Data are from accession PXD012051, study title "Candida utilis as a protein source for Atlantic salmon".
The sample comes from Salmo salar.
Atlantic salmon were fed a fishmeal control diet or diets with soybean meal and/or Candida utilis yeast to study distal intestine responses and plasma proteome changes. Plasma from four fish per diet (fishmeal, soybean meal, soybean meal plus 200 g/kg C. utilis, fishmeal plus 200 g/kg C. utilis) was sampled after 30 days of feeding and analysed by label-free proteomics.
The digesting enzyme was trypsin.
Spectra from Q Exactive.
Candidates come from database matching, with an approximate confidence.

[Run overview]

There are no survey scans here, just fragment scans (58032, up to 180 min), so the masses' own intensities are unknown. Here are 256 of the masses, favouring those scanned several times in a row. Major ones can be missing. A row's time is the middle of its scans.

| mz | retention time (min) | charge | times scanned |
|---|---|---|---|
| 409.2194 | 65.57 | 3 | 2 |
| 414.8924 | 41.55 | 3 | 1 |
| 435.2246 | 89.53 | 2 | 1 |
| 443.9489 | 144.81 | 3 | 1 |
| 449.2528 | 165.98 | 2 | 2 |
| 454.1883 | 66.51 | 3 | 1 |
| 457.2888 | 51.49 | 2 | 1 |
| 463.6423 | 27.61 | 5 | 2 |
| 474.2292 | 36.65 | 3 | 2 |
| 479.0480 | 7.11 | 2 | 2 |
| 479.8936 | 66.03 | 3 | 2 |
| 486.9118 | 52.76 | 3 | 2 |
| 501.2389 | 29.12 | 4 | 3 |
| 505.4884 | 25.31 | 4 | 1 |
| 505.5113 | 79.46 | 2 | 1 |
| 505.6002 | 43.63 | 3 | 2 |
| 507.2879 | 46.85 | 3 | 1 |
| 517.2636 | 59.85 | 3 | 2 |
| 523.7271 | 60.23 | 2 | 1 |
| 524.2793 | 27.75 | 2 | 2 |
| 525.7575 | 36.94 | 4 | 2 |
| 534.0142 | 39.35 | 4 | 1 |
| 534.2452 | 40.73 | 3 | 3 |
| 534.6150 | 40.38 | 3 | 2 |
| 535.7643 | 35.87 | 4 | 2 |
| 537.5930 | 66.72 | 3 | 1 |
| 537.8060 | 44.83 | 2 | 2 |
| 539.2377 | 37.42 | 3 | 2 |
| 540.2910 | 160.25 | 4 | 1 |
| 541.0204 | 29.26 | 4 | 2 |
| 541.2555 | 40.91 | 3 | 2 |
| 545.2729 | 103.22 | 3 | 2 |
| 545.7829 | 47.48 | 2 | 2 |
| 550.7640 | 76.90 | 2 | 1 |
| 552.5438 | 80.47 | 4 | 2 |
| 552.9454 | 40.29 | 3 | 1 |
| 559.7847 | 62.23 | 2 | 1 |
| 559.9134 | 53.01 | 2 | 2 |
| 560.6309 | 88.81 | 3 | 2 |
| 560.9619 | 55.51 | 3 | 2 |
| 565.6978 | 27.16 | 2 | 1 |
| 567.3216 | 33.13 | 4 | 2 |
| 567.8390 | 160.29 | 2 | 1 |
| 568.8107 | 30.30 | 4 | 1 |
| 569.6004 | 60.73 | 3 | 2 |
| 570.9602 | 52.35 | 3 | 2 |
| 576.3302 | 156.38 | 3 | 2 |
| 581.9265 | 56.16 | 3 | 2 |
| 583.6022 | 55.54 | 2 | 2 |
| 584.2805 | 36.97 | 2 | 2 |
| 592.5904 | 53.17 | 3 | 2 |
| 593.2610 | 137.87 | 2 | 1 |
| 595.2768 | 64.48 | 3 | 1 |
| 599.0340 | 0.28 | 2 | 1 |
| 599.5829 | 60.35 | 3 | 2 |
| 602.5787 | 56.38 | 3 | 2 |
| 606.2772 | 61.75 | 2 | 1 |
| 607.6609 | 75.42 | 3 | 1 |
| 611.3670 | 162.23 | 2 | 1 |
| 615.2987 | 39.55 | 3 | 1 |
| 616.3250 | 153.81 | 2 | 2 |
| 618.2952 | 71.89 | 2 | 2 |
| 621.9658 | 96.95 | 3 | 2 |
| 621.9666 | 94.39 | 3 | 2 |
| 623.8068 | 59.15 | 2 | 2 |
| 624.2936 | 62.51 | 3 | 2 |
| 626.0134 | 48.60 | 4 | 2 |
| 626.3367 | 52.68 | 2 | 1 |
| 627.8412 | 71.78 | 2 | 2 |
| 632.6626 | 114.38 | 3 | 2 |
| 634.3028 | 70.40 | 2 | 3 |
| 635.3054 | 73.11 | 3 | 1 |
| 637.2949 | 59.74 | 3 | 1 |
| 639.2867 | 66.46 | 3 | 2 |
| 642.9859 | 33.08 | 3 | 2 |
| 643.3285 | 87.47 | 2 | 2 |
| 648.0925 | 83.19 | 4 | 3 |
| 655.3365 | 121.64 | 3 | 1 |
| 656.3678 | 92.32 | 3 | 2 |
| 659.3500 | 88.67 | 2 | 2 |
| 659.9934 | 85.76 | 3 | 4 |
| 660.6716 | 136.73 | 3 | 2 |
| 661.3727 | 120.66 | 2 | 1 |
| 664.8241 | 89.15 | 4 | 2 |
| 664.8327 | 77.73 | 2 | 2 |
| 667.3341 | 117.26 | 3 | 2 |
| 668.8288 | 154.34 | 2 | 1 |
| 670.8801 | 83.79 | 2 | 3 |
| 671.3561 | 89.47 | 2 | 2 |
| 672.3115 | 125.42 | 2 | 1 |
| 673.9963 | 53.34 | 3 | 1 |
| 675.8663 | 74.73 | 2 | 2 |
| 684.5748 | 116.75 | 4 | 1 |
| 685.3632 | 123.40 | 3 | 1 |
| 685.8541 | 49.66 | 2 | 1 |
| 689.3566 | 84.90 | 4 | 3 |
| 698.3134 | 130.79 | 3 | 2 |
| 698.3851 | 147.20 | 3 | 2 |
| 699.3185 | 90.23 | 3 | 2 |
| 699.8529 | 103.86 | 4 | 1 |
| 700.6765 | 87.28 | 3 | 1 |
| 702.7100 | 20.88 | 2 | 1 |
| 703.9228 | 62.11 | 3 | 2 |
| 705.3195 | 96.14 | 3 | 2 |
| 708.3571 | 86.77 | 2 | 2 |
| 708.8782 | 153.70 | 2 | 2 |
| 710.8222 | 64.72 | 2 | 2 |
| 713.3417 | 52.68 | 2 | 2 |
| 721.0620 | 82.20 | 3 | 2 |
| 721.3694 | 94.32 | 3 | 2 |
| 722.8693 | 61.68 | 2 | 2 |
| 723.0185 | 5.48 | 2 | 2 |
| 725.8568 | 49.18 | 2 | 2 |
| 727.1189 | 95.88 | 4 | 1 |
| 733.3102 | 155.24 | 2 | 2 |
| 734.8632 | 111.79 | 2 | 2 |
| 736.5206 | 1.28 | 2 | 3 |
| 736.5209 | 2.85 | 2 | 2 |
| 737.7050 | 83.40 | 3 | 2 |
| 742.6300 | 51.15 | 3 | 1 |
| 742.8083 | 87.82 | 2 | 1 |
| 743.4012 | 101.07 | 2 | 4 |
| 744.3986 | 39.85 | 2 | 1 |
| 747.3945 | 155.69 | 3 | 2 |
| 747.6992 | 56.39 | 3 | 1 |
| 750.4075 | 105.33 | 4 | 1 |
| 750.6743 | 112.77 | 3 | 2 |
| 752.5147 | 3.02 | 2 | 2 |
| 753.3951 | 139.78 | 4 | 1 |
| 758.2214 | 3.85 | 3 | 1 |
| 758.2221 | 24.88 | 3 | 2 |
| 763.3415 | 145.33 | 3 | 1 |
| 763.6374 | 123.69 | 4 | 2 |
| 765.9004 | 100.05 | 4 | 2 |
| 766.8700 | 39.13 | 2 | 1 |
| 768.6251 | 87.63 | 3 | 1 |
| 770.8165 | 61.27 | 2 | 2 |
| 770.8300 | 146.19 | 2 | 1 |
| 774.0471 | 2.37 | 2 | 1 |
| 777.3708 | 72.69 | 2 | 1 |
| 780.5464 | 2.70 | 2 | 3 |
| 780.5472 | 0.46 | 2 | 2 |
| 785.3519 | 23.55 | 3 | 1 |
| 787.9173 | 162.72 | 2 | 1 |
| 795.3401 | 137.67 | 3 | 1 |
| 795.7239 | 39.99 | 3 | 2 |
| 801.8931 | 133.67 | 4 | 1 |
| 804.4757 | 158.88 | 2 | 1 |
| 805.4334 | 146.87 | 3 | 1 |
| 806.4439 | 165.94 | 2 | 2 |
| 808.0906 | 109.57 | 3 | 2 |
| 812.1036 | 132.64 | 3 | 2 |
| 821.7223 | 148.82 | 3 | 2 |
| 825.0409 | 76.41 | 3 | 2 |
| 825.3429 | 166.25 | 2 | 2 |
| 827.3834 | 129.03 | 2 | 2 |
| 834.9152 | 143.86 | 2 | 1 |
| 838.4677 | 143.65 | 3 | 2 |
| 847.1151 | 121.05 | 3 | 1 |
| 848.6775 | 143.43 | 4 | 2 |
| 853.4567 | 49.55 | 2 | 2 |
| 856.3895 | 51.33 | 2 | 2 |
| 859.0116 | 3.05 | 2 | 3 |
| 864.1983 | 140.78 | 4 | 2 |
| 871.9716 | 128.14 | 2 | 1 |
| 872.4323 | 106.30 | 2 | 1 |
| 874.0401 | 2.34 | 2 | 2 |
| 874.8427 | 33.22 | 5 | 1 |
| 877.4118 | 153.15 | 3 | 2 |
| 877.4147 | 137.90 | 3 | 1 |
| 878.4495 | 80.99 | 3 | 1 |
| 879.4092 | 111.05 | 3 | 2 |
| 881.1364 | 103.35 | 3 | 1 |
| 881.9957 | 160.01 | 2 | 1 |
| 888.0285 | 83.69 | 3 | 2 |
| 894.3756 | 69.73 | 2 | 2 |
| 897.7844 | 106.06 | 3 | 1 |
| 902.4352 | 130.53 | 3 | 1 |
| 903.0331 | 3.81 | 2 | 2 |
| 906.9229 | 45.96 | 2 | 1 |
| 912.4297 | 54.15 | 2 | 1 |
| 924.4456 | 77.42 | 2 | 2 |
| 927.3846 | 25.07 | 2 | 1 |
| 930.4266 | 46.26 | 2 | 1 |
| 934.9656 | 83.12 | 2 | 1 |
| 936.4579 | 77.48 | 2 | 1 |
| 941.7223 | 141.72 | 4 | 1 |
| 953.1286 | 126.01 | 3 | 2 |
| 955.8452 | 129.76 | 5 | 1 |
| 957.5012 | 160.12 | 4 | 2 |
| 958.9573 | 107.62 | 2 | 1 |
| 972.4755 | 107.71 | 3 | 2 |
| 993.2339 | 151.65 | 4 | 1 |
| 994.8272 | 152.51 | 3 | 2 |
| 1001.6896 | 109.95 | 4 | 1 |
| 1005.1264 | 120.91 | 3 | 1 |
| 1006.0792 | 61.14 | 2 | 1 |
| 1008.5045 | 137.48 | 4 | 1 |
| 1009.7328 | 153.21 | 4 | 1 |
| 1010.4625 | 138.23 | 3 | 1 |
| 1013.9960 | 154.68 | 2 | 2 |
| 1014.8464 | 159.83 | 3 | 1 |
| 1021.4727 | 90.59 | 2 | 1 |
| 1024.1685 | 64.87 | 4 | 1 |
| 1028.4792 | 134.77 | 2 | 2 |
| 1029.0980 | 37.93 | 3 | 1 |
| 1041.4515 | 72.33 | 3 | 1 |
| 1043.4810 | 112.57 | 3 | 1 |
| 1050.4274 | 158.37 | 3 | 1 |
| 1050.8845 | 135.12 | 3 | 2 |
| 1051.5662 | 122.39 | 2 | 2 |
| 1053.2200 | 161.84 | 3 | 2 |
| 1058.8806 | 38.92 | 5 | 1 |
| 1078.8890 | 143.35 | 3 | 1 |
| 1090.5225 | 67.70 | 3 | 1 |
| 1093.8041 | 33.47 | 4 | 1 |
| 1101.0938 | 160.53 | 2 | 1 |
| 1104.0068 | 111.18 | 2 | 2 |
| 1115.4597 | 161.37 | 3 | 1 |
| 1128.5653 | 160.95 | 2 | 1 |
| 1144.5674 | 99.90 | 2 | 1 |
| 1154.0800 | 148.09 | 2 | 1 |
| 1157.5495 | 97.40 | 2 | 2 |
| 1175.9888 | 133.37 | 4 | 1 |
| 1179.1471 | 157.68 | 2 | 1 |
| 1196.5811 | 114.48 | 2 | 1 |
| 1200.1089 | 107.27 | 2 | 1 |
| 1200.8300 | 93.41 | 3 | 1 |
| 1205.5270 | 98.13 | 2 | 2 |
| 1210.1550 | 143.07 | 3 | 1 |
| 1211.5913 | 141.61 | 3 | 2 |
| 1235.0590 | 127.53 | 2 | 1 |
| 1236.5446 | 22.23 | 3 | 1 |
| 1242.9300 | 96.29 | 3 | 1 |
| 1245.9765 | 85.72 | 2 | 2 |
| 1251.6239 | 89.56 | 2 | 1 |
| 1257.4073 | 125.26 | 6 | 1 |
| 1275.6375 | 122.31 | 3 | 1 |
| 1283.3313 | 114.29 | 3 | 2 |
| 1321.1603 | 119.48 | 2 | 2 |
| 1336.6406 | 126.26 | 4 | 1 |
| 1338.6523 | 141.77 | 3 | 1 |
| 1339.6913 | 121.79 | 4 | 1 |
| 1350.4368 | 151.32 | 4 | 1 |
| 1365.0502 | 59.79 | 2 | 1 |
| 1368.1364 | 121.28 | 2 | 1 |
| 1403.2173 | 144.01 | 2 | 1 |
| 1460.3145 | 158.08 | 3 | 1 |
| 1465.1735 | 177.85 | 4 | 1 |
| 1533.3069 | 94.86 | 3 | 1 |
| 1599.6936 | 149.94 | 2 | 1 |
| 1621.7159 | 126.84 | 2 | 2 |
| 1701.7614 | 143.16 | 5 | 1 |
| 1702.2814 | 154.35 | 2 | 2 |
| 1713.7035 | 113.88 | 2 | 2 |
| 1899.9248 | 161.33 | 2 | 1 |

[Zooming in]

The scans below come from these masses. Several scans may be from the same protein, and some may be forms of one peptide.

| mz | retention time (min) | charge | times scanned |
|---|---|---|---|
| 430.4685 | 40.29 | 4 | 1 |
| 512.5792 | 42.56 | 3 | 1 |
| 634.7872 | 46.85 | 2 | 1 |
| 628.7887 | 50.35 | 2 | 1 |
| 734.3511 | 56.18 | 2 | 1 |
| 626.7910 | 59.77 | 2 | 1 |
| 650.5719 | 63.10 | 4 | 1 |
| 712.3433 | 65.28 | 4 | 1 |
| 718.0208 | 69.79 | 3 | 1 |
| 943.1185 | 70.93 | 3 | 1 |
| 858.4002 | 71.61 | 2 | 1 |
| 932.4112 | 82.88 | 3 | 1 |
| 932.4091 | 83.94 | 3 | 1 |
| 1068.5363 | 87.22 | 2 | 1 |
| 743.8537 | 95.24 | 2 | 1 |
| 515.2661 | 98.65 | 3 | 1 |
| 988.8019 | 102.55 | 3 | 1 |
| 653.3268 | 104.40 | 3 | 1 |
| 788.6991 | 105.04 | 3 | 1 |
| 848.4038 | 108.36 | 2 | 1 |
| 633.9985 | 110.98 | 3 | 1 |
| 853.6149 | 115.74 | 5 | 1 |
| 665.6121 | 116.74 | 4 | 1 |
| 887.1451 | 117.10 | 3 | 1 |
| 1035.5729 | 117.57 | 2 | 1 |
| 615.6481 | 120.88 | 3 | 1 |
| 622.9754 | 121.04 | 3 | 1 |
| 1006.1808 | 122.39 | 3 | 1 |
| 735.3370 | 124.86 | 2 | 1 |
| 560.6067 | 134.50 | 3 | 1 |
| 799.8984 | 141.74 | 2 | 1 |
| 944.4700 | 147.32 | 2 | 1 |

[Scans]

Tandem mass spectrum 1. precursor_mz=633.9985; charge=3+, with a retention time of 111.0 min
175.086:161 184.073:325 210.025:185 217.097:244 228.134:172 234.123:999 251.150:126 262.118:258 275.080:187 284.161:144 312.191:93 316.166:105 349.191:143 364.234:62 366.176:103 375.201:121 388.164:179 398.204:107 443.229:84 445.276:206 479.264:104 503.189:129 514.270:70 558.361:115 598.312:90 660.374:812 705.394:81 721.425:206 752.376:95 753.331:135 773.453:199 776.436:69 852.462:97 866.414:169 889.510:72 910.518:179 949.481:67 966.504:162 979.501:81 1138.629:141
Best match: NFINC(cam)IDIHIPTLMAK
Match probability: 0.90
Alternatives: none
Protein: Apolipoprotein B-100 (LOC106571178, A0A1S3M854)
Assigned peaks: int(IN) = 228.13 | a2 = 234.12 | int(IH) = 251.15 | b2 = 262.12 | int(NC(cam)) = 275.08 | int(IPT) = 312.19 | int(LMA) = 316.17 | y3 = 349.19 | int(IHI) = 364.23 | int(DIH) = 366.18 | b3 = 375.20 | int(INC(cam)) = 388.16 | int(PTLM) = 443.23 | int(IDIH) = 479.26 | int(NC(cam)ID) = 503.19 | int(PTLMA) = 514.27 | y6 = 660.37 | y7 = 773.45 | y8 = 910.52 | y10 = 1138.63

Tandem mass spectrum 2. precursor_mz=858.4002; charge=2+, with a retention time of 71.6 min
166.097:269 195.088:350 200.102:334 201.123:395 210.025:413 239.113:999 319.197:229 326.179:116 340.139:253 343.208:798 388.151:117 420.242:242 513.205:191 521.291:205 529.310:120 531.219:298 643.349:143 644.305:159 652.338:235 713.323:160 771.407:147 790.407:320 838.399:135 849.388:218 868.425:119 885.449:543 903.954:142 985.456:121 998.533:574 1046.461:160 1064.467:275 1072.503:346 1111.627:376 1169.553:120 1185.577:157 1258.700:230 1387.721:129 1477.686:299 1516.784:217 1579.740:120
Best match: HTYEISFADMTTTAK
Match probability: 0.99
Alternatives: none
Protein: Apolipoprotein B-100 (LOC106571178, A0A1S3M854)
Assigned peaks: y2-NH3 = 201.12 | b2 = 239.11 | y3 = 319.20 | y4 = 420.24 | b4-H2O = 513.21 | y5 = 521.29 | b4 = 531.22 | b5 = 644.31 | y6 = 652.34 | b6-H2O = 713.32 | y8 = 838.40 | parent-H2O²⁺ = 849.39 | y9 = 985.46 | b9-H2O = 1046.46 | b9 = 1064.47 | y10 = 1072.50 | y11 = 1185.58 | y13 = 1477.69
Probable co-eluting peptide: AQEEFLLNQNSVPAR, charge 2, m/z 858.44; its peaks: b2 = 200.10 | y3 = 343.21 | y5 = 529.31 | y6 = 643.35 | y7 = 771.41 | y8 = 885.45 | y9 = 998.53 | y10 = 1111.63

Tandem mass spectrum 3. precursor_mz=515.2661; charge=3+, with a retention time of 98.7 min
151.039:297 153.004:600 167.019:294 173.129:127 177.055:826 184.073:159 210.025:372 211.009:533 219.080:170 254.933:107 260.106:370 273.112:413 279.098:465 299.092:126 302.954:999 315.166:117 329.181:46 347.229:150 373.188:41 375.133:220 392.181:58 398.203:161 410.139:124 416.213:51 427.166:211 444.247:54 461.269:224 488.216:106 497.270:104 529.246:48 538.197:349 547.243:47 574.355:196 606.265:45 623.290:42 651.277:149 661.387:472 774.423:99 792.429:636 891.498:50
Best match: YDMQIVMSLNTVK as its M+2 isotope
Match probability: 0.99
Alternatives: none
Protein: Apolipoprotein B-100 (LOC106571178, A0A1S3M854)
Assigned peaks: b2 = 279.10 | int(SLN) = 315.17 | int(LNT) = 329.18 | y3 = 347.23 | int(MQI) = 373.19 | int(DMQ) = 375.13 | b3 = 410.14 | int(SLNT) = 416.21 | y4-NH3 = 444.25 | y4 = 461.27 | int(DMQI) = 488.22 | b4 = 538.20 | y5 = 574.36 | a5 = 623.29 | b5 = 651.28 | y6 = 661.39 | y7-H2O = 774.42 | y7 = 792.43 | y8 = 891.50

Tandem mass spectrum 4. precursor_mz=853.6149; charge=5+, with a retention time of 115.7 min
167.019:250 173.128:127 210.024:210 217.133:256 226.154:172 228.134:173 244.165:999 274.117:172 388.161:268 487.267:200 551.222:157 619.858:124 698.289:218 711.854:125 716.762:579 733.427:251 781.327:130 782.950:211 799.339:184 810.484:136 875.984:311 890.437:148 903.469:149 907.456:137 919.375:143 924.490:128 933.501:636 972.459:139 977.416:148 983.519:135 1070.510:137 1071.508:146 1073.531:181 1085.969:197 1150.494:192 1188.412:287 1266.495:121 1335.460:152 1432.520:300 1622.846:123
Best match: YSHYFTMDNGEQEIHVFAQVN(deam)GEVNLDALREPISIPK as its M+2 isotope
Match probability: 0.75
Alternatives: YSHYFTMDN(deam)GEQEIHVFAQVNGEVNLDALREPISIPK as its M+2 isotope (prob. 0.10)
Protein: Apolipoprotein B-100 (LOC106571178, A0A1S3M854)
Assigned peaks (top candidate): y2-H2O = 226.15 | int(QV) = 228.13 | y2 = 244.17 | b3 = 388.16 | b4 = 551.22 | y11²⁺ = 619.86 | b5 = 698.29 | y13²⁺ = 733.43 | b6-H2O = 781.33 | y14²⁺ = 782.95 | b6 = 799.34 | y16²⁺ = 875.98 | y17-H2O²⁺ = 924.49 | y17²⁺ = 933.50

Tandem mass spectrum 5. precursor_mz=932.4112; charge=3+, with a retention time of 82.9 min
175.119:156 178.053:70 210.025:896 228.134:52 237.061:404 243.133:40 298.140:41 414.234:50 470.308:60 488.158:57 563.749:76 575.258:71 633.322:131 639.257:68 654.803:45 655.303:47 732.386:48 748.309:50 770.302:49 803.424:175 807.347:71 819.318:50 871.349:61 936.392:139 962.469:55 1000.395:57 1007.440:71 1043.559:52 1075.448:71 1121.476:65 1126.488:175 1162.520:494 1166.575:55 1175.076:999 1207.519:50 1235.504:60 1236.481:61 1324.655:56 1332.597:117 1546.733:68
Best match: LNNHEFNQELSAVNNAETMGM(ox)EMR
Match probability: 0.55
Alternatives: LNNHEFNQELSAVNNAETMGMEM(ox)R (prob. 0.30)
Protein: Apolipoprotein B-100 (LOC106571178, A0A1S3M854)
Assigned peaks (top candidate): y1 = 175.12 | b2 = 228.13 | b9²⁺ = 563.75 | y5-CH4SO = 575.26 | y5 = 639.26 | b11-H2O²⁺ = 654.80 | b11-H2O²⁺ isotope = 655.30 | y6 = 770.30 | y7-CH4SO = 807.35 | y7 = 871.35 | y8-CH4SO = 936.39 | y8 = 1000.40 | y10-CH4SO = 1121.48 | b9 = 1126.49 | y11-CH4SO = 1235.50

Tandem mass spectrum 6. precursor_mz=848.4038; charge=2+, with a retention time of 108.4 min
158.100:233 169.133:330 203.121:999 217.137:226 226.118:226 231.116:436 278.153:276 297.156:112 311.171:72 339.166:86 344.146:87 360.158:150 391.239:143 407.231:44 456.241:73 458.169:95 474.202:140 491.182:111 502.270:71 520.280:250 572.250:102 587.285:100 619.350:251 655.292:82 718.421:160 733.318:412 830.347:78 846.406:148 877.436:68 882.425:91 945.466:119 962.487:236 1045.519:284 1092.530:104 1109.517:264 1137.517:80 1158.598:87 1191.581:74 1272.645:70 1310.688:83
Best match: MVENIM(ox)DEVVEIMK
Match probability: 0.99
Alternatives: none
Protein: Apolipoprotein B-100 (LOC106571178, A0A1S3M854)
Assigned peaks: a2 = 203.12 | b2 = 231.12 | y2 = 278.15 | int(DEV) = 344.15 | b3 = 360.16 | y3 = 391.24 | b4 = 474.20 | int(M(ox)DEV) = 491.18 | y4-H2O = 502.27 | y4 = 520.28 | b5 = 587.29 | y5 = 619.35 | y6 = 718.42 | y8-NH3 = 945.47 | y8 = 962.49 | y9-CH4SO = 1045.52 | y9 = 1109.52 | y11-CH4SO = 1272.65

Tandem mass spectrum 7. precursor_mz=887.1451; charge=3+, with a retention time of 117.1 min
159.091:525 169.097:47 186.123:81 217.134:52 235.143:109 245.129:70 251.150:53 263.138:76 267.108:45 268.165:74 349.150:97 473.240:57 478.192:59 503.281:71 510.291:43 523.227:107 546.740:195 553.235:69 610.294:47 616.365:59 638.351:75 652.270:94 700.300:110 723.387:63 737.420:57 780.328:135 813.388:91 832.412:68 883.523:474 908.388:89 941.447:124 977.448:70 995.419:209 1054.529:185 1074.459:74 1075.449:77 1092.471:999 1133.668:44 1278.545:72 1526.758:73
Best match: NVDSHFIQLPFVEHLPAVIEQVK
Match probability: 0.90
Alternatives: none
Protein: Apolipoprotein B-100 (LOC106571178, A0A1S3M854)
Assigned peaks: a2 = 186.12 | int(PAV) = 268.17 | int(PFVE) = 473.24 | y4 = 503.28 | int(PAVIE) = 510.29 | b5 = 553.24 | int(PFVEH) = 610.29 | y5 = 616.37 | int(PAVIEQ) = 638.35 | b6 = 700.30 | b7 = 813.39 | b14²⁺ = 832.41 | y8 = 883.52 | b8 = 941.45 | b9 = 1054.53 | y10 = 1133.67 | b13 = 1526.76
Probable co-eluting peptide: YVLGEQTWIEYWPSQQEC(cam)TSR, charge 3, m/z 887.41; its peaks: b2 = 263.14 | y4 = 523.23 | y5 = 652.27 | y6 = 780.33 | y7 = 908.39 | y8 = 995.42 | y9 = 1092.47 | y10 = 1278.55

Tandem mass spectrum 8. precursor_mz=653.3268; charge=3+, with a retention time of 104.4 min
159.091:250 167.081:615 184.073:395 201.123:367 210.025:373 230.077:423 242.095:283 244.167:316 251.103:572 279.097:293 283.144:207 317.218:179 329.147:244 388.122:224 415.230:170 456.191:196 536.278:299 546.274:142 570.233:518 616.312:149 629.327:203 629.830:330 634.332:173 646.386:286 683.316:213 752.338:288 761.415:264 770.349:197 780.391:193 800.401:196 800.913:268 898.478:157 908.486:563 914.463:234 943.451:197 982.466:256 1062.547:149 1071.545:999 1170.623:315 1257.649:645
Best match: QMVDNISVYFDRLTEK
Match probability: 0.90
Alternatives: none
Protein: Apolipoprotein B-100 (LOC106571178, A0A1S3M854)
Assigned peaks: int(IS) = 201.12 | int(DN) = 230.08 | b2-H2O = 242.10 | int(VDN) = 329.15 | b4-H2O = 456.19 | y8²⁺ = 536.28 | b5-H2O = 570.23 | y10²⁺ = 629.33 | y5 = 646.39 | b6-H2O = 683.32 | y6 = 761.42 | b7-H2O = 770.35 | y13²⁺ = 800.40 | y7 = 908.49 | y8 = 1071.55 | y9 = 1170.62 | y10 = 1257.65

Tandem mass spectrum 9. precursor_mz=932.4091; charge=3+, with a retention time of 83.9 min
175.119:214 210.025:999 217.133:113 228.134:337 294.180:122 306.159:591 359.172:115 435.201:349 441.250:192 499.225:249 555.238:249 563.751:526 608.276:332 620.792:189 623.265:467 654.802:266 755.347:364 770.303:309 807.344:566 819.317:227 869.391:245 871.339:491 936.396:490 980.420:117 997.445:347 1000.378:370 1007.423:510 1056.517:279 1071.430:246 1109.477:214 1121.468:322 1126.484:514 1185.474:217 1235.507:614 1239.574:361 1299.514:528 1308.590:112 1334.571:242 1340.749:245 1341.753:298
Best match: LNNHEFNQELSAVNNAETM(ox)GMEMR
Match probability: 0.98
Alternatives: none
Protein: Apolipoprotein B-100 (LOC106571178, A0A1S3M854)
Assigned peaks: y1 = 175.12 | b2 = 228.13 | y2 = 306.16 | y3 = 435.20 | b8²⁺ = 499.23 | b9-NH3²⁺ = 555.24 | b9²⁺ = 563.75 | b5 = 608.28 | y5 = 623.27 | b11-H2O²⁺ = 654.80 | b6 = 755.35 | y6 = 770.30 | y7-CH4SO = 807.34 | b7 = 869.39 | y7 = 871.34 | y8-CH4SO = 936.40 | b8-NH3 = 980.42 | b8 = 997.45 | y8 = 1000.38 | y9-CH4SO = 1007.42 | y9 = 1071.43 | b9-NH3 = 1109.48 | y10-CH4SO = 1121.47 | b9 = 1126.48 | y10 = 1185.47 | y11-CH4SO = 1235.51 | b10 = 1239.57 | y11 = 1299.51 | b11-H2O = 1308.59

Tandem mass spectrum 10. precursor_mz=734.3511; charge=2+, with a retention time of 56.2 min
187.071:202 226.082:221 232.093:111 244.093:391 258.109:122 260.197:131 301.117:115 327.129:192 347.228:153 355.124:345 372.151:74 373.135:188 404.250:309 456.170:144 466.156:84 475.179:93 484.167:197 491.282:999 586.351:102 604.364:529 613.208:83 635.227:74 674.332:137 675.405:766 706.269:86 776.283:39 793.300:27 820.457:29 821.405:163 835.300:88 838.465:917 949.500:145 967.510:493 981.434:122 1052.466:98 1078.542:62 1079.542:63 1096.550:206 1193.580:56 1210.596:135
Best match: AGENEEYAISGSLK
Match probability: 0.99
Alternatives: none
Protein: Apolipoprotein B-100 (LOC106571178, A0A1S3M854)
Assigned peaks: int(GE) = 187.07 | int(EN-H2O) = 226.08 | int(SGS) = 232.09 | int(EN) = 244.09 | b3 = 258.11 | y2 = 260.20 | y3 = 347.23 | b4-NH3 = 355.12 | b4 = 372.15 | int(ENE) = 373.14 | y4 = 404.25 | b5-NH3 = 484.17 | y5 = 491.28 | y6-H2O = 586.35 | y6 = 604.36 | b6-NH3 = 613.21 | y7 = 675.41 | b7 = 793.30 | y8-H2O = 820.46 | y8 = 838.47 | y9-H2O = 949.50 | y9 = 967.51 | y10-H2O = 1078.54 | y10-H2O isotope = 1079.54 | y10 = 1096.55 | y11 = 1210.60

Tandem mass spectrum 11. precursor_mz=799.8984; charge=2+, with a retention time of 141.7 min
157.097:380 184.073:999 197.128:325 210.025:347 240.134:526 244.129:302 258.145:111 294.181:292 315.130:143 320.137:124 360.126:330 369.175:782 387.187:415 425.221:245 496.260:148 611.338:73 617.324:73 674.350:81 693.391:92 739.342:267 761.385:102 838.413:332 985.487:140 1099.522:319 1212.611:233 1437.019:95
Best match: (carb)-ITEINFVNEAMFK
Match probability: 0.90
Alternatives: none
Protein: Apolipoprotein B-100 (LOC106571178, A0A1S3M854)
Assigned peaks: b1 = 157.10 | b2-H2O = 240.13 | b2 = 258.15 | y2 = 294.18 | int(NEA) = 315.13 | b3-H2O = 369.18 | b3 = 387.19 | y3 = 425.22 | y4 = 496.26 | y6 = 739.34 | b6 = 761.39 | y7 = 838.41 | y8 = 985.49 | y9 = 1099.52 | y10 = 1212.61

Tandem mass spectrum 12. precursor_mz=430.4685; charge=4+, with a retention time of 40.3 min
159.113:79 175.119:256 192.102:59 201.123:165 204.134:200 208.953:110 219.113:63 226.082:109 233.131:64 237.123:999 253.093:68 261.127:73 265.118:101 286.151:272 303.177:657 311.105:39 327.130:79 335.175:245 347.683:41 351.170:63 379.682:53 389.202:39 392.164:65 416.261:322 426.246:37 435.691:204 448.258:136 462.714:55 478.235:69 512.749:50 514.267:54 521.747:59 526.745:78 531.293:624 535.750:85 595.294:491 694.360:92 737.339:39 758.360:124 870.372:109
Best match: ENTYKHDISVDIQR as its M+1 isotope
Match probability: 0.90
Alternatives: none
Protein: Apolipoprotein B-100 (LOC106571178, A0A1S3M854)
Assigned peaks: y1 = 175.12 | int(IS) = 201.12 | b2-H2O = 226.08 | int(TY-CO) = 237.12 | int(HD) = 253.09 | int(TY) = 265.12 | y2-NH3 = 286.15 | y2 = 303.18 | b3-H2O = 327.13 | y3 = 416.26 | b7-H2O²⁺ = 435.69 | y4-NH3 = 514.27 | y4 = 531.29 | b9-H2O²⁺ = 535.75 | b7-H2O = 870.37

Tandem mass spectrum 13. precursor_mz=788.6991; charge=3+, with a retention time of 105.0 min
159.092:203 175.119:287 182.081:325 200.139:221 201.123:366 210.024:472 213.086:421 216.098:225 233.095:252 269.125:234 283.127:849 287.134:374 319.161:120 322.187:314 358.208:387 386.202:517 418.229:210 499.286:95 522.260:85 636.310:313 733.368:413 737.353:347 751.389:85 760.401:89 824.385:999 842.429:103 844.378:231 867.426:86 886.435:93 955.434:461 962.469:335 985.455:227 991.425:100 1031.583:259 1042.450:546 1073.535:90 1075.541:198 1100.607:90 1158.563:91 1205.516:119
Best match: LNGEFSVISPDYSMSTNAEFR
Match probability: 0.90
Alternatives: none
Protein: Apolipoprotein B-100 (LOC106571178, A0A1S3M854)
Assigned peaks: y1 = 175.12 | a2 = 200.14 | int(TNA-H2O) = 269.13 | int(TNA) = 287.13 | y2 = 322.19 | y4 = 522.26 | y5 = 636.31 | y6 = 737.35 | y7 = 824.39 | b8-H2O = 842.43 | y8 = 955.43 | y9 = 1042.45 | y10 = 1205.52

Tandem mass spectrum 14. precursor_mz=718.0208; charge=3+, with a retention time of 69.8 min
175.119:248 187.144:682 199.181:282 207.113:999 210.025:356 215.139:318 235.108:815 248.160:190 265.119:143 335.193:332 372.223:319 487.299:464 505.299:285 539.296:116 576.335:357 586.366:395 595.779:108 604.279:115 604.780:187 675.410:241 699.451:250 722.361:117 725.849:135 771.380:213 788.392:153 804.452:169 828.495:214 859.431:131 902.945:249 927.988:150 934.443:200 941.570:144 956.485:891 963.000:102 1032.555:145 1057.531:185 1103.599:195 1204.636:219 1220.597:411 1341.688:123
Best match: YALSQM(ox)THTADLEVAGLSTK
Match probability: 0.90
Alternatives: none
Protein: Apolipoprotein B-100 (LOC106571178, A0A1S3M854)
Assigned peaks: a2 = 207.11 | b2 = 235.11 | y2 = 248.16 | y3 = 335.19 | y5 = 505.30 | y6 = 576.34 | y7 = 675.41 | y8 = 804.45 | y16²⁺ = 859.43 | y17²⁺ = 902.95 | y10 = 1032.56 | y11 = 1103.60 | y12 = 1204.64 | y13 = 1341.69

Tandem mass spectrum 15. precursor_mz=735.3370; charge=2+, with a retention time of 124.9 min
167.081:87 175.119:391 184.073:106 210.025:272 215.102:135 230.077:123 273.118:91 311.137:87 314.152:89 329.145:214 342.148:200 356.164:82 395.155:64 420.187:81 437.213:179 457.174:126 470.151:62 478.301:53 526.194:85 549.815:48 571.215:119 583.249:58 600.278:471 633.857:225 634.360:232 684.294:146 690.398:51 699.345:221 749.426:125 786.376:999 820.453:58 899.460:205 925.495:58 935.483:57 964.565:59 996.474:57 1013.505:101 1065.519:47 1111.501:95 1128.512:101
Best match: (pyro)-QMVDNISVYFDR
Match probability: 0.99
Alternatives: none
Protein: Apolipoprotein B-100 (LOC106571178, A0A1S3M854)
Assigned peaks: y1 = 175.12 | int(VD) = 215.10 | int(DN) = 230.08 | y2-NH3 = 273.12 | int(YF) = 311.14 | a3 = 314.15 | int(VDN) = 329.15 | b3 = 342.15 | y3-NH3 = 420.19 | y3 = 437.21 | b4 = 457.17 | b5 = 571.22 | y4-NH3 = 583.25 | y4 = 600.28 | b6 = 684.29 | y5 = 699.35 | y6 = 786.38 | y7 = 899.46 | y8-NH3 = 996.47 | y8 = 1013.51 | y9-NH3 = 1111.50

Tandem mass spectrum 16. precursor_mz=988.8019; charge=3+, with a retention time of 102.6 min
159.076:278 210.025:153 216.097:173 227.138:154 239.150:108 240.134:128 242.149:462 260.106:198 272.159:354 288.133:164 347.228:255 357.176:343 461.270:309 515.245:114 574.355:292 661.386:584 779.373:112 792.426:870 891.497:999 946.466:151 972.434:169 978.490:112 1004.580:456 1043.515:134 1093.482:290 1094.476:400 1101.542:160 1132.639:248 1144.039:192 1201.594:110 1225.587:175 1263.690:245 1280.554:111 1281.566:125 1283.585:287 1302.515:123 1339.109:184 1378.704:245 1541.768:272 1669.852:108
Best match: SAIQDYSDEGTQKYDMQIVMSLNTVK
Match probability: 0.99
Alternatives: none
Protein: Apolipoprotein B-100 (LOC106571178, A0A1S3M854)
Assigned peaks: b2 = 159.08 | int(NT) = 216.10 | int(IQ) = 242.15 | int(MQ) = 260.11 | b3 = 272.16 | y3 = 347.23 | int(IQD) = 357.18 | y4 = 461.27 | b5 = 515.25 | y5 = 574.36 | y6 = 661.39 | y7 = 792.43 | y8 = 891.50 | y17²⁺ = 978.49 | y9 = 1004.58 | y10 = 1132.64 | y20²⁺ = 1144.04 | y21²⁺ = 1225.59 | y11 = 1263.69 | y12 = 1378.70 | y13 = 1541.77 | y14 = 1669.85

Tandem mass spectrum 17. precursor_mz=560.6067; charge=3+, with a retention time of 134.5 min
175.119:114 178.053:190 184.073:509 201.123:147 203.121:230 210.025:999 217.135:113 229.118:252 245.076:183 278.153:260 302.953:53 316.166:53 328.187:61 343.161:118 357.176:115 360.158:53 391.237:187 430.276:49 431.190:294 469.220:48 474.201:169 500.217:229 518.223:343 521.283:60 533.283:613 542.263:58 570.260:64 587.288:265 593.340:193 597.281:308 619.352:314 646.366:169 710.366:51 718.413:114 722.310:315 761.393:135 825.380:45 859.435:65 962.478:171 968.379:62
Relative to scan 6, the neutral mass is about 15.99 Da lighter. Shared peaks include that scan's b3, b4, b5, y2, y3, y5, y6 and y8.
Best match: MVENIMDEVVEIMK
Match probability: 0.99
Alternatives: none
Protein: Apolipoprotein B-100 (LOC106571178, A0A1S3M854)
Assigned peaks: a2 = 203.12 | y2 = 278.15 | int(EVV) = 328.19 | int(VEN) = 343.16 | int(ENI) = 357.18 | b3 = 360.16 | y3 = 391.24 | b4 = 474.20 | b5-NH3 = 570.26 | b5 = 587.29 | y5 = 619.35 | y6 = 718.41 | y8 = 962.48

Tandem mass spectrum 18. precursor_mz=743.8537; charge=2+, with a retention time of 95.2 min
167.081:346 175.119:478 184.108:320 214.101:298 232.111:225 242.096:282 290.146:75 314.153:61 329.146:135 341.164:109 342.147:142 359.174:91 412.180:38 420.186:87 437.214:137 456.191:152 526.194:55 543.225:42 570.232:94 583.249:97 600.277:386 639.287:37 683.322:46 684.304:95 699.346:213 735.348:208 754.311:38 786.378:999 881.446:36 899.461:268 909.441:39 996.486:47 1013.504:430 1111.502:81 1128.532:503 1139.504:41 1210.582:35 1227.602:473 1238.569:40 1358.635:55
Relative to scan 15, this peptide measures about 17.03 Da heavier. Shared peaks include scan 15's y1, y3, y4, y5, y6, y7 and y8. Shifted by that mass: that scan's b3 to 359.17.
Best match: QMVDNISVYFDR
Match probability: 0.99
Alternatives: none
Protein: Apolipoprotein B-100 (LOC106571178, A0A1S3M854)
Assigned peaks: y1 = 175.12 | a2 = 232.11 | b2-H2O = 242.10 | y2 = 290.15 | int(VDN) = 329.15 | b3-H2O = 341.16 | b3-NH3 = 342.15 | b3 = 359.17 | y3-NH3 = 420.19 | y3 = 437.21 | b4-H2O = 456.19 | b5-H2O = 570.23 | y4-NH3 = 583.25 | y4 = 600.28 | b6-H2O = 683.32 | b6-NH3 = 684.30 | y5 = 699.35 | y6 = 786.38 | y7-H2O = 881.45 | y7 = 899.46 | y8-NH3 = 996.49 | y8 = 1013.50 | y9-NH3 = 1111.50 | y9 = 1128.53 | y10-NH3 = 1210.58 | y10 = 1227.60 | y11 = 1358.64

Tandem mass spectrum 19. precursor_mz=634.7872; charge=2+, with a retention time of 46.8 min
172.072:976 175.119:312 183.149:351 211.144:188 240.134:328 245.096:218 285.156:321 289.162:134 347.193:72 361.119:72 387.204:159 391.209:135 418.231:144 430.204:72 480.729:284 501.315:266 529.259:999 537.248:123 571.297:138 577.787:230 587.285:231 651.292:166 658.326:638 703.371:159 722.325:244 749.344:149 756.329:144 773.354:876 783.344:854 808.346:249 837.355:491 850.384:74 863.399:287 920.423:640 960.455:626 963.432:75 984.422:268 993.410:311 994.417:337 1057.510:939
Best match: GNLFDANTM(ox)NR
Match probability: 0.99
Alternatives: none
Protein: Apolipoprotein B-100 (LOC106571178, A0A1S3M854)
Assigned peaks: b2 = 172.07 | y1 = 175.12 | b3 = 285.16 | y2 = 289.16 | y4 = 537.25 | y5 = 651.29 | y6-CH4SO = 658.33 | y6 = 722.33 | y7-CH4SO = 773.35 | y7 = 837.36 | y8-CH4SO = 920.42 | y8 = 984.42

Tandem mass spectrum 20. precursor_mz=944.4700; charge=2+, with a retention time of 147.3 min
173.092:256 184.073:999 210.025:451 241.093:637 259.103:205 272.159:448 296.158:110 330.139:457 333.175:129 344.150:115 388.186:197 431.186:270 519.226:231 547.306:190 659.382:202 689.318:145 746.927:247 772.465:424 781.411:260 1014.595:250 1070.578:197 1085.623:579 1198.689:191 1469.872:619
Best match: (carb)-SQATSTFDLLAYTLDAK
Match probability: 0.40
Alternatives: none
Protein: Apolipoprotein B-100 (LOC106571178, A0A1S3M854), if the peptide is right
Assigned peaks: b2-H2O = 241.09 | b2 = 259.10 | b3 = 330.14 | y3 = 333.18 | b4 = 431.19 | y5 = 547.31 | y7 = 781.41

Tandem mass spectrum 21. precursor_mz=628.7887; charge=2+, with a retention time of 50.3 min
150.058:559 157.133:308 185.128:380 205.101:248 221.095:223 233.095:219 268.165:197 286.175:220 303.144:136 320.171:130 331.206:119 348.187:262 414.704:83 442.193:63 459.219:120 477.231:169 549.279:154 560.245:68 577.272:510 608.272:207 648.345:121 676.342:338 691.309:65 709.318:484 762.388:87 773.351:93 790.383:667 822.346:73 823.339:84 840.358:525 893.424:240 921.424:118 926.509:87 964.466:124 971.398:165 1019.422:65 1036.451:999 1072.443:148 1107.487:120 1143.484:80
Best match: IATMMTMENSK
Match probability: 0.99
Alternatives: none
Protein: Apolipoprotein B-100 (LOC106571178, A0A1S3M854)
Assigned peaks: a2 = 157.13 | b2 = 185.13 | b3-H2O = 268.17 | b3 = 286.18 | y3 = 348.19 | y4-H2O = 459.22 | y4 = 477.23 | y5 = 608.27 | y6-H2O = 691.31 | y6 = 709.32 | y7-H2O = 822.35 | y7-NH3 = 823.34 | y7 = 840.36 | y8 = 971.40 | y9 = 1072.44 | y10 = 1143.48

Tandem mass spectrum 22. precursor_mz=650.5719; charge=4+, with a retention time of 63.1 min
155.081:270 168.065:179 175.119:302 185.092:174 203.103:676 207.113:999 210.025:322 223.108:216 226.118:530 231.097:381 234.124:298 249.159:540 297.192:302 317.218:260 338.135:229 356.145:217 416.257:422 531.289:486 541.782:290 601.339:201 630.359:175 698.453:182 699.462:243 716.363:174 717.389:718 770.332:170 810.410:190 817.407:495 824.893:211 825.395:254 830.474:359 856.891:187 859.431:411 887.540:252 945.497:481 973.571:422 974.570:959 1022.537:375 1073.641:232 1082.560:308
Best match: TENFFNKENTYKHDISVDIQR as its M+1 isotope
Match probability: 0.95
Alternatives: none
Protein: Apolipoprotein B-100 (LOC106571178, A0A1S3M854)
Assigned peaks: y1 = 175.12 | a2 = 203.10 | b2 = 231.10 | y3 = 416.26 | y4 = 531.29 | y9²⁺ = 541.78 | y5 = 630.36 | y6 = 717.39 | y7 = 830.47 | y14²⁺ = 859.43 | y8 = 945.50 | y9 = 1082.56

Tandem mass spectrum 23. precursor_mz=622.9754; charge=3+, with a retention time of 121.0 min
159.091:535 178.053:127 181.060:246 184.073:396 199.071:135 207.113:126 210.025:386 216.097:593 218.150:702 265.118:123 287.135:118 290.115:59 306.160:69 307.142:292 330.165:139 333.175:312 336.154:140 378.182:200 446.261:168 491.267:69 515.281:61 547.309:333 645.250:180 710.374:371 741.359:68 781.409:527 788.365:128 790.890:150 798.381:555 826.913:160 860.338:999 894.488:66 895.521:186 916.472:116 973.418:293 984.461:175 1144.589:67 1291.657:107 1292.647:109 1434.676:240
Best match: SQATSTFDLLAYTLDAK and a sodium ion in place of a proton (+21.982 Da), position not fixed by the fragments
Match probability: 0.90
Alternatives: none
Protein: Apolipoprotein B-100 (LOC106571178, A0A1S3M854)
Assigned peaks: b2-NH3 = 199.07 | b2 = 216.10 | y2 = 218.15 | int(YT) = 265.12 | b3 = 287.14 | int(TLD) = 330.17 | y3 = 333.18 | int(STF) = 336.15 | y4 = 446.26 | y5 = 547.31 | y6 = 710.37 | y7 = 781.41 | y14²⁺ = 790.89 | b8 = 860.34 | y8 = 894.49 | b9 = 973.42 | y10 = 1144.59 | y11 = 1291.66

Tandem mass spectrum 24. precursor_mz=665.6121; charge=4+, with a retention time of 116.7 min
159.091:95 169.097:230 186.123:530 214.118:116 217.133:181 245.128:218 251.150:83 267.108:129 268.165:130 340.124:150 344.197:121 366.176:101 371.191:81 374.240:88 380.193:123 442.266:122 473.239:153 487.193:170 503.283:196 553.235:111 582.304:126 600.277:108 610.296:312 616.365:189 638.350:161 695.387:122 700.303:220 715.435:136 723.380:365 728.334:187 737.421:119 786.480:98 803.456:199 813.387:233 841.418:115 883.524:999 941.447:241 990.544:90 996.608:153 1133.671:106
The same neutral mass as scan 7, in a different charge state and at about the same time. The peaks in common include scan 7's b5, b6, b7, b8, y4, y5, y8 and y10.
Best match: NVDSHFIQLPFVEHLPAVIEQVK
Match probability: 0.99
Alternatives: none
Protein: Apolipoprotein B-100 (LOC106571178, A0A1S3M854)
Assigned peaks: int(PA) = 169.10 | a2 = 186.12 | b2 = 214.12 | int(PF-CO) = 217.13 | int(PF) = 245.13 | int(HL) = 251.15 | int(EH) = 267.11 | int(PAV) = 268.17 | int(DSH) = 340.12 | int(PFV) = 344.20 | int(VEH) = 366.18 | int(IEQ) = 371.19 | y3 = 374.24 | int(EHL) = 380.19 | y8²⁺ = 442.27 | int(PFVE) = 473.24 | int(DSHF) = 487.19 | y4 = 503.28 | b5 = 553.24 | int(PFVEH) = 610.30 | y5 = 616.37 | int(PAVIEQ) = 638.35 | b6 = 700.30 | y6 = 715.44 | int(PFVEHL) = 723.38 | y7 = 786.48 | y14²⁺ = 803.46 | b7 = 813.39 | y8 = 883.52 | b8 = 941.45 | y9 = 996.61 | y10 = 1133.67

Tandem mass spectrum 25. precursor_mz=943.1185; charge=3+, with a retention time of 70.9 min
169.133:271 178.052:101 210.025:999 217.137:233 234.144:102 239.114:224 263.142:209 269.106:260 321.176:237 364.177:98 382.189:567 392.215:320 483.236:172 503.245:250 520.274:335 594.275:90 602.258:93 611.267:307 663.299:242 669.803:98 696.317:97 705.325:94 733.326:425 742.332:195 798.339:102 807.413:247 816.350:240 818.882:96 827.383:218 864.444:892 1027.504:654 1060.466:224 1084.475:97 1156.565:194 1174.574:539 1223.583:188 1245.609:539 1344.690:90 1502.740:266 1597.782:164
Best match: IMHTEFSVDHQGTVAFYGTSVQASSK
Match probability: 0.99
Alternatives: none
Protein: Apolipoprotein B-100 (LOC106571178, A0A1S3M854)
Assigned peaks: a2 = 217.14 | y2 = 234.14 | int(HT) = 239.11 | int(MH) = 269.11 | y3 = 321.18 | b3-H2O = 364.18 | b3 = 382.19 | y4 = 392.22 | b4 = 483.24 | y5-NH3 = 503.25 | y5 = 520.27 | b5-H2O = 594.28 | b11²⁺ = 663.30 | b13-H2O²⁺ = 733.33 | b13²⁺ = 742.33 | y8 = 807.41 | b15-NH3²⁺ = 818.88 | b15²⁺ = 827.38 | y9 = 864.44 | y10 = 1027.50 | b9 = 1060.47 | y11-H2O = 1156.57 | y11 = 1174.57 | y23²⁺ = 1223.58 | y12 = 1245.61 | y13 = 1344.69 | y15 = 1502.74

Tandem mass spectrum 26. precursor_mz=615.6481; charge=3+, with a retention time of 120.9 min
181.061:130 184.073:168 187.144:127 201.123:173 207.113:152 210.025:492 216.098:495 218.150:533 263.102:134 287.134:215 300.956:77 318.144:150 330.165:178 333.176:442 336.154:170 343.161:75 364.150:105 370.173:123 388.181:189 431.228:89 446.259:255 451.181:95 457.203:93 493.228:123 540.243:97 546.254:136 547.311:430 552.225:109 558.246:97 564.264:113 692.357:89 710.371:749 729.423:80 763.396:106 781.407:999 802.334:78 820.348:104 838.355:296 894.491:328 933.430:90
Relative to scan 23, the neutral mass is about 21.98 Da lighter. The peaks in common include scan 23's b3, y2, y3, y4, y5, y6, y7 and y8. Shifted by that mass: that scan's b8 to 838.36.
Best match: SQATSTFDLLAYTLDAK
Match probability: 0.99
Alternatives: none
Protein: Apolipoprotein B-100 (LOC106571178, A0A1S3M854)
Assigned peaks: y2-NH3 = 201.12 | b2 = 216.10 | y2 = 218.15 | int(FD) = 263.10 | b3 = 287.13 | int(STF-H2O) = 318.14 | int(TLD) = 330.17 | y3 = 333.18 | int(STF) = 336.15 | int(TFD) = 364.15 | b4-H2O = 370.17 | b4 = 388.18 | y4 = 446.26 | int(STFD) = 451.18 | b5-H2O = 457.20 | int(YTLD) = 493.23 | y5 = 547.31 | b6-H2O = 558.25 | y6-H2O = 692.36 | y6 = 710.37 | y7-H2O = 763.40 | y7 = 781.41 | b8-H2O = 820.35 | b8 = 838.36 | y8 = 894.49 | b9-H2O = 933.43

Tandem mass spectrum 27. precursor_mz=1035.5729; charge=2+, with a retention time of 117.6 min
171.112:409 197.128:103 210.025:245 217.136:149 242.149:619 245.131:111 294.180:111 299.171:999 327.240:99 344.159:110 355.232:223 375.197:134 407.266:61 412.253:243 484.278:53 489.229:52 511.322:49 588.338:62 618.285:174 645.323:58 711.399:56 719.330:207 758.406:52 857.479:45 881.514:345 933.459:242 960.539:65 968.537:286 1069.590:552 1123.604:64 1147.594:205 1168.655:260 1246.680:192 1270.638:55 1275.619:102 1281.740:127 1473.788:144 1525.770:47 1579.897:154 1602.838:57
Best match: AVALLEGGIVTLTLTNEGNGK
Match probability: 0.99
Alternatives: none
Protein: Apolipoprotein B-100 (LOC106571178, A0A1S3M854)
Assigned peaks: b2 = 171.11 | b3 = 242.15 | a4 = 327.24 | b4 = 355.23 | y4 = 375.20 | y6 = 618.29 | b8 = 711.40 | y7 = 719.33 | y9 = 933.46 | y11 = 1147.59 | y15 = 1473.79 | y16 = 1602.84

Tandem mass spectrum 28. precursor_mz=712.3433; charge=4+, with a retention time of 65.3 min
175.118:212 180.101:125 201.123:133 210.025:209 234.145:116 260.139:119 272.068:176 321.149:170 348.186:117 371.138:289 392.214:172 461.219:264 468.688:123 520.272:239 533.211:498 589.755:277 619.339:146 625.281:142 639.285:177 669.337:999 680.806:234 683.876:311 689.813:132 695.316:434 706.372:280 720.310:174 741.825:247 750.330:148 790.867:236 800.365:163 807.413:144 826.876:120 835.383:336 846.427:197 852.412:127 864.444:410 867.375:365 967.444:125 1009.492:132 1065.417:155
Best match: IM(ox)HTEFSVDHQGTVAFYGTSVQASSK as its M+3 isotope
Match probability: 0.75
Alternatives: IMH(ox)TEFSVDHQGTVAFYGTSVQASSK as its M+3 isotope (prob. 0.05); IMHTEFSVDH(ox)QGTVAFYGTSVQASSK as its M+3 isotope (prob. 0.05)
Protein: Apolipoprotein B-100 (LOC106571178, A0A1S3M854)
Assigned peaks (top candidate): y2 = 234.15 | y4 = 392.21 | y5 = 520.27 | y6 = 619.34 | y7 = 706.37 | b13-NH3²⁺ = 741.83 | b13²⁺ = 750.33 | b14-H2O²⁺ = 790.87 | y8 = 807.41 | b15-NH3²⁺ = 826.88 | b15²⁺ = 835.38 | y9-H2O = 846.43 | y9 = 864.44 | y10-H2O = 1009.49

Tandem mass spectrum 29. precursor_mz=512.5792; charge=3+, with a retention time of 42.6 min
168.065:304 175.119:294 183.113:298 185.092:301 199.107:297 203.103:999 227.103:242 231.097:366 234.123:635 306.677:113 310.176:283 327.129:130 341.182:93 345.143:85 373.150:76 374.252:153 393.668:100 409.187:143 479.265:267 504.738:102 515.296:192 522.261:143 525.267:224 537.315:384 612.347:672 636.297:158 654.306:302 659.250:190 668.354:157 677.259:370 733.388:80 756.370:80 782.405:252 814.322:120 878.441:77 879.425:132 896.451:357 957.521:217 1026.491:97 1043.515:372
Best match: TENFFNKENTYK as its M+1 isotope
Match probability: 0.99
Alternatives: none
Protein: Apolipoprotein B-100 (LOC106571178, A0A1S3M854)
Assigned peaks: a2 = 203.10 | b2 = 231.10 | y2 = 310.18 | b3-H2O = 327.13 | b3 = 345.14 | int(NFF) = 409.19 | y8²⁺ = 522.26 | y4 = 525.27 | y5-H2O = 636.30 | y5 = 654.31 | y6 = 782.41 | y7-H2O = 878.44 | y7-NH3 = 879.43 | y7 = 896.45 | y8-NH3 = 1026.49 | y8 = 1043.52

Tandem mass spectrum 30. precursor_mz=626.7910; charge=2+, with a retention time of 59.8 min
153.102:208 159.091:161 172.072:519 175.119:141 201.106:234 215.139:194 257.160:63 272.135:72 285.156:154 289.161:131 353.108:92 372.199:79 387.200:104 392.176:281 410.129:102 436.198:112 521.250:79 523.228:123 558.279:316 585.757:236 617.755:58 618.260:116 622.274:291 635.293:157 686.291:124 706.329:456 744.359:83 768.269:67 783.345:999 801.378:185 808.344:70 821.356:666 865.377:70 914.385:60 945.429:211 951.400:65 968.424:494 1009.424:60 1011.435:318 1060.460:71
Compared with scan 19, this peptide measures about 15.99 Da lighter. Recurring here: scan 19's b2, b3, y1 and y2. Shifted by that mass: scan 19's y4 to 521.25, y5 to 635.29, y6 to 706.33, y7 to 821.36, y8 to 968.42.
Best match: GNLFDANTMNR
Match probability: 0.99
Alternatives: none
Protein: Apolipoprotein B-100 (LOC106571178, A0A1S3M854)
Assigned peaks: b2 = 172.07 | y1 = 175.12 | a3 = 257.16 | y2-NH3 = 272.14 | b3 = 285.16 | y2 = 289.16 | y4 = 521.25 | y5-NH3 = 618.26 | y5 = 635.29 | y6 = 706.33 | y7 = 821.36 | y8-NH3 = 951.40 | y8 = 968.42 | b10-H2O = 1060.46
Probable co-eluting peptide: QDGSGWWM(ox)NR, charge 2, m/z 626.76; its peaks: y3 = 436.20 | y4 = 622.27 | y6 = 865.38 | y8 = 1009.42

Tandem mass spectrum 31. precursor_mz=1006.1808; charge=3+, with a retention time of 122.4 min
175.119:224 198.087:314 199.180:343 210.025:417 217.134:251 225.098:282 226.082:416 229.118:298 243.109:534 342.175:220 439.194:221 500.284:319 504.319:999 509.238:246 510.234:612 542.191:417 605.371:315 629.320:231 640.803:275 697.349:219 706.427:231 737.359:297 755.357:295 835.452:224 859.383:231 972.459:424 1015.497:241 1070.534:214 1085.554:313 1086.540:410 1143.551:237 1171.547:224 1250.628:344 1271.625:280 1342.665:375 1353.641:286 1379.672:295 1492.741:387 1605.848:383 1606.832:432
Best match: QNVNAEASIFSHIIIEANTETETPFIK
Match probability: 0.90
Alternatives: none
Protein: Apolipoprotein B-100 (LOC106571178, A0A1S3M854)
Assigned peaks: b2-H2O = 225.10 | b2-NH3 = 226.08 | b2 = 243.11 | b3 = 342.18 | b4-NH3 = 439.19 | y4 = 504.32 | b5-H2O = 509.24 | b5-NH3 = 510.23 | y5 = 605.37 | b12-H2O²⁺ = 640.80 | b13-H2O²⁺ = 697.35 | y7 = 835.45 | b11-H2O = 1143.55 | y11 = 1250.63 | y12 = 1379.67 | y13 = 1492.74 | y14 = 1605.85

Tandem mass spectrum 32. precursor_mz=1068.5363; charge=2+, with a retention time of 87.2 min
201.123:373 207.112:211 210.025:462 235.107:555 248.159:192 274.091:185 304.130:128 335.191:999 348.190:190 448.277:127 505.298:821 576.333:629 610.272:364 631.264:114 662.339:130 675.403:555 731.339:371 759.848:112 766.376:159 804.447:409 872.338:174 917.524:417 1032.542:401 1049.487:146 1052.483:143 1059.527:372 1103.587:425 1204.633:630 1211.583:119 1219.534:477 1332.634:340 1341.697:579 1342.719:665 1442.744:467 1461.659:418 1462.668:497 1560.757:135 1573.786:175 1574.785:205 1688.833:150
Against scan 14, the neutral mass is about 15.98 Da lighter. The peaks in common include that scan's y5, y6, y7, y8, y10, y11, y12 and y13.
Best match: YALSQMTHTADLEVAGLSTK
Match probability: 0.99
Alternatives: none
Protein: Apolipoprotein B-100 (LOC106571178, A0A1S3M854)
Assigned peaks: int(LS) = 201.12 | a2 = 207.11 | b2 = 235.11 | y2 = 248.16 | y3 = 335.19 | b3 = 348.19 | y4 = 448.28 | y5 = 505.30 | y6 = 576.33 | b11²⁺ = 610.27 | y13-H2O²⁺ = 662.34 | y7 = 675.40 | b13²⁺ = 731.34 | y8 = 804.45 | y9 = 917.52 | y10 = 1032.54 | parent-H2O²⁺ = 1059.53 | y11 = 1103.59 | y12 = 1204.63 | b11 = 1219.53 | b12 = 1332.63 | y13 = 1341.70 | y14 = 1442.74 | b13 = 1461.66 | b13 isotope = 1462.67 | b14 = 1560.76 | y15 = 1573.79 | y15 isotope = 1574.79

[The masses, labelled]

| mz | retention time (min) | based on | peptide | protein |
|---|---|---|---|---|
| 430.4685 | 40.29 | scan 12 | ENTYKHDISVDIQR as its M+1 isotope | Apolipoprotein B-100 (A0A1S3M854) |
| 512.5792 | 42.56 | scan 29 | TENFFNKENTYK as its M+1 isotope | Apolipoprotein B-100 (A0A1S3M854) |
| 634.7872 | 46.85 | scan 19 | GNLFDANTM(ox)NR | Apolipoprotein B-100 (A0A1S3M854) |
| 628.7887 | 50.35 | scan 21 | IATMMTMENSK | Apolipoprotein B-100 (A0A1S3M854) |
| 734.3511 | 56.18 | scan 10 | AGENEEYAISGSLK | Apolipoprotein B-100 (A0A1S3M854) |
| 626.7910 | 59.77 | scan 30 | GNLFDANTMNR | Apolipoprotein B-100 (A0A1S3M854) |
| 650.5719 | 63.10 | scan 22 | TENFFNKENTYKHDISVDIQR as its M+1 isotope | Apolipoprotein B-100 (A0A1S3M854) |
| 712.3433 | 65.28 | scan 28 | IM(ox)HTEFSVDHQGTVAFYGTSVQASSK as its M+3 isotope (site uncertain) | Apolipoprotein B-100 (A0A1S3M854) |
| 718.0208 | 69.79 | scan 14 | YALSQM(ox)THTADLEVAGLSTK | Apolipoprotein B-100 (A0A1S3M854) |
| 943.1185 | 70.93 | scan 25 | IMHTEFSVDHQGTVAFYGTSVQASSK | Apolipoprotein B-100 (A0A1S3M854) |
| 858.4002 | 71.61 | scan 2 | HTYEISFADMTTTAK | Apolipoprotein B-100 (A0A1S3M854) |
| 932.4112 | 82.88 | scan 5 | LNNHEFNQELSAVNNAETMGM(ox)EMR (site uncertain) | Apolipoprotein B-100 (A0A1S3M854) |
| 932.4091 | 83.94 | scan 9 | LNNHEFNQELSAVNNAETM(ox)GMEMR | Apolipoprotein B-100 (A0A1S3M854) |
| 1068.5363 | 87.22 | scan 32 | YALSQMTHTADLEVAGLSTK | Apolipoprotein B-100 (A0A1S3M854) |
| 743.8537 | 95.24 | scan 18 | QMVDNISVYFDR | Apolipoprotein B-100 (A0A1S3M854) |
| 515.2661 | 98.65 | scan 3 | YDMQIVMSLNTVK as its M+2 isotope | Apolipoprotein B-100 (A0A1S3M854) |
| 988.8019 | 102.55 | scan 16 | SAIQDYSDEGTQKYDMQIVMSLNTVK | Apolipoprotein B-100 (A0A1S3M854) |
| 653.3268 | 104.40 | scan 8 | QMVDNISVYFDRLTEK | Apolipoprotein B-100 (A0A1S3M854) |
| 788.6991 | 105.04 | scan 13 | LNGEFSVISPDYSMSTNAEFR | Apolipoprotein B-100 (A0A1S3M854) |
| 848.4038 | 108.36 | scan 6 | MVENIM(ox)DEVVEIMK | Apolipoprotein B-100 (A0A1S3M854) |
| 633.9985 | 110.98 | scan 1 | NFINC(cam)IDIHIPTLMAK | Apolipoprotein B-100 (A0A1S3M854) |
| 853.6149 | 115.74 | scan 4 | YSHYFTMDNGEQEIHVFAQVN(deam)GEVNLDALREPISIPK as its M+2 isotope (uncertain) | Apolipoprotein B-100 (A0A1S3M854) |
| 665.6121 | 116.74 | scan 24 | NVDSHFIQLPFVEHLPAVIEQVK | Apolipoprotein B-100 (A0A1S3M854) |
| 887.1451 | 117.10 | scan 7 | NVDSHFIQLPFVEHLPAVIEQVK | Apolipoprotein B-100 (A0A1S3M854) |
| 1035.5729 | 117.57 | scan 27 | AVALLEGGIVTLTLTNEGNGK | Apolipoprotein B-100 (A0A1S3M854) |
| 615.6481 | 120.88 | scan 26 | SQATSTFDLLAYTLDAK | Apolipoprotein B-100 (A0A1S3M854) |
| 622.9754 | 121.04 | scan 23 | SQATSTFDLLAYTLDAK with a sodium ion in place of a proton (+21.982 Da) (unlocalised) | Apolipoprotein B-100 (A0A1S3M854) |
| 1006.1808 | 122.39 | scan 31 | QNVNAEASIFSHIIIEANTETETPFIK | Apolipoprotein B-100 (A0A1S3M854) |
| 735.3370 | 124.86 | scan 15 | (pyro)-QMVDNISVYFDR | Apolipoprotein B-100 (A0A1S3M854) |
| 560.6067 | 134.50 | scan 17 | MVENIMDEVVEIMK | Apolipoprotein B-100 (A0A1S3M854) |
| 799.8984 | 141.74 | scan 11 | (carb)-ITEINFVNEAMFK | Apolipoprotein B-100 (A0A1S3M854) |
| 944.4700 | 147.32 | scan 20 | (carb)-SQATSTFDLLAYTLDAK (only a guess) | Apolipoprotein B-100 (A0A1S3M854), if the peptide is right |

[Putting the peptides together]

- Scans 1, 2, 3, 4, 5, 6, 7, 8, 9, 10, 11, 12, 13, 14, 15, 16, 17, 18, 19, 21, 22, 23, 24, 25, 26, 27, 28, 29, 30, 31 and 32: 23 peptides of Apolipoprotein B-100 (LOC106571178, A0A1S3M854). These scans cover residues 1697-1707, 1751-1771, 1784-1796, 1820-1834, 1841-1860, 1969-1992, 2003-2016, 2020-2053, 2094-2109, 2158-2171, 2216-2231, 2260-2280, 2297-2313, 2332-2357, 2412-2458, 2474-2500 and 2600-2636 of its 3313 residues. Scan 20 may belong here too.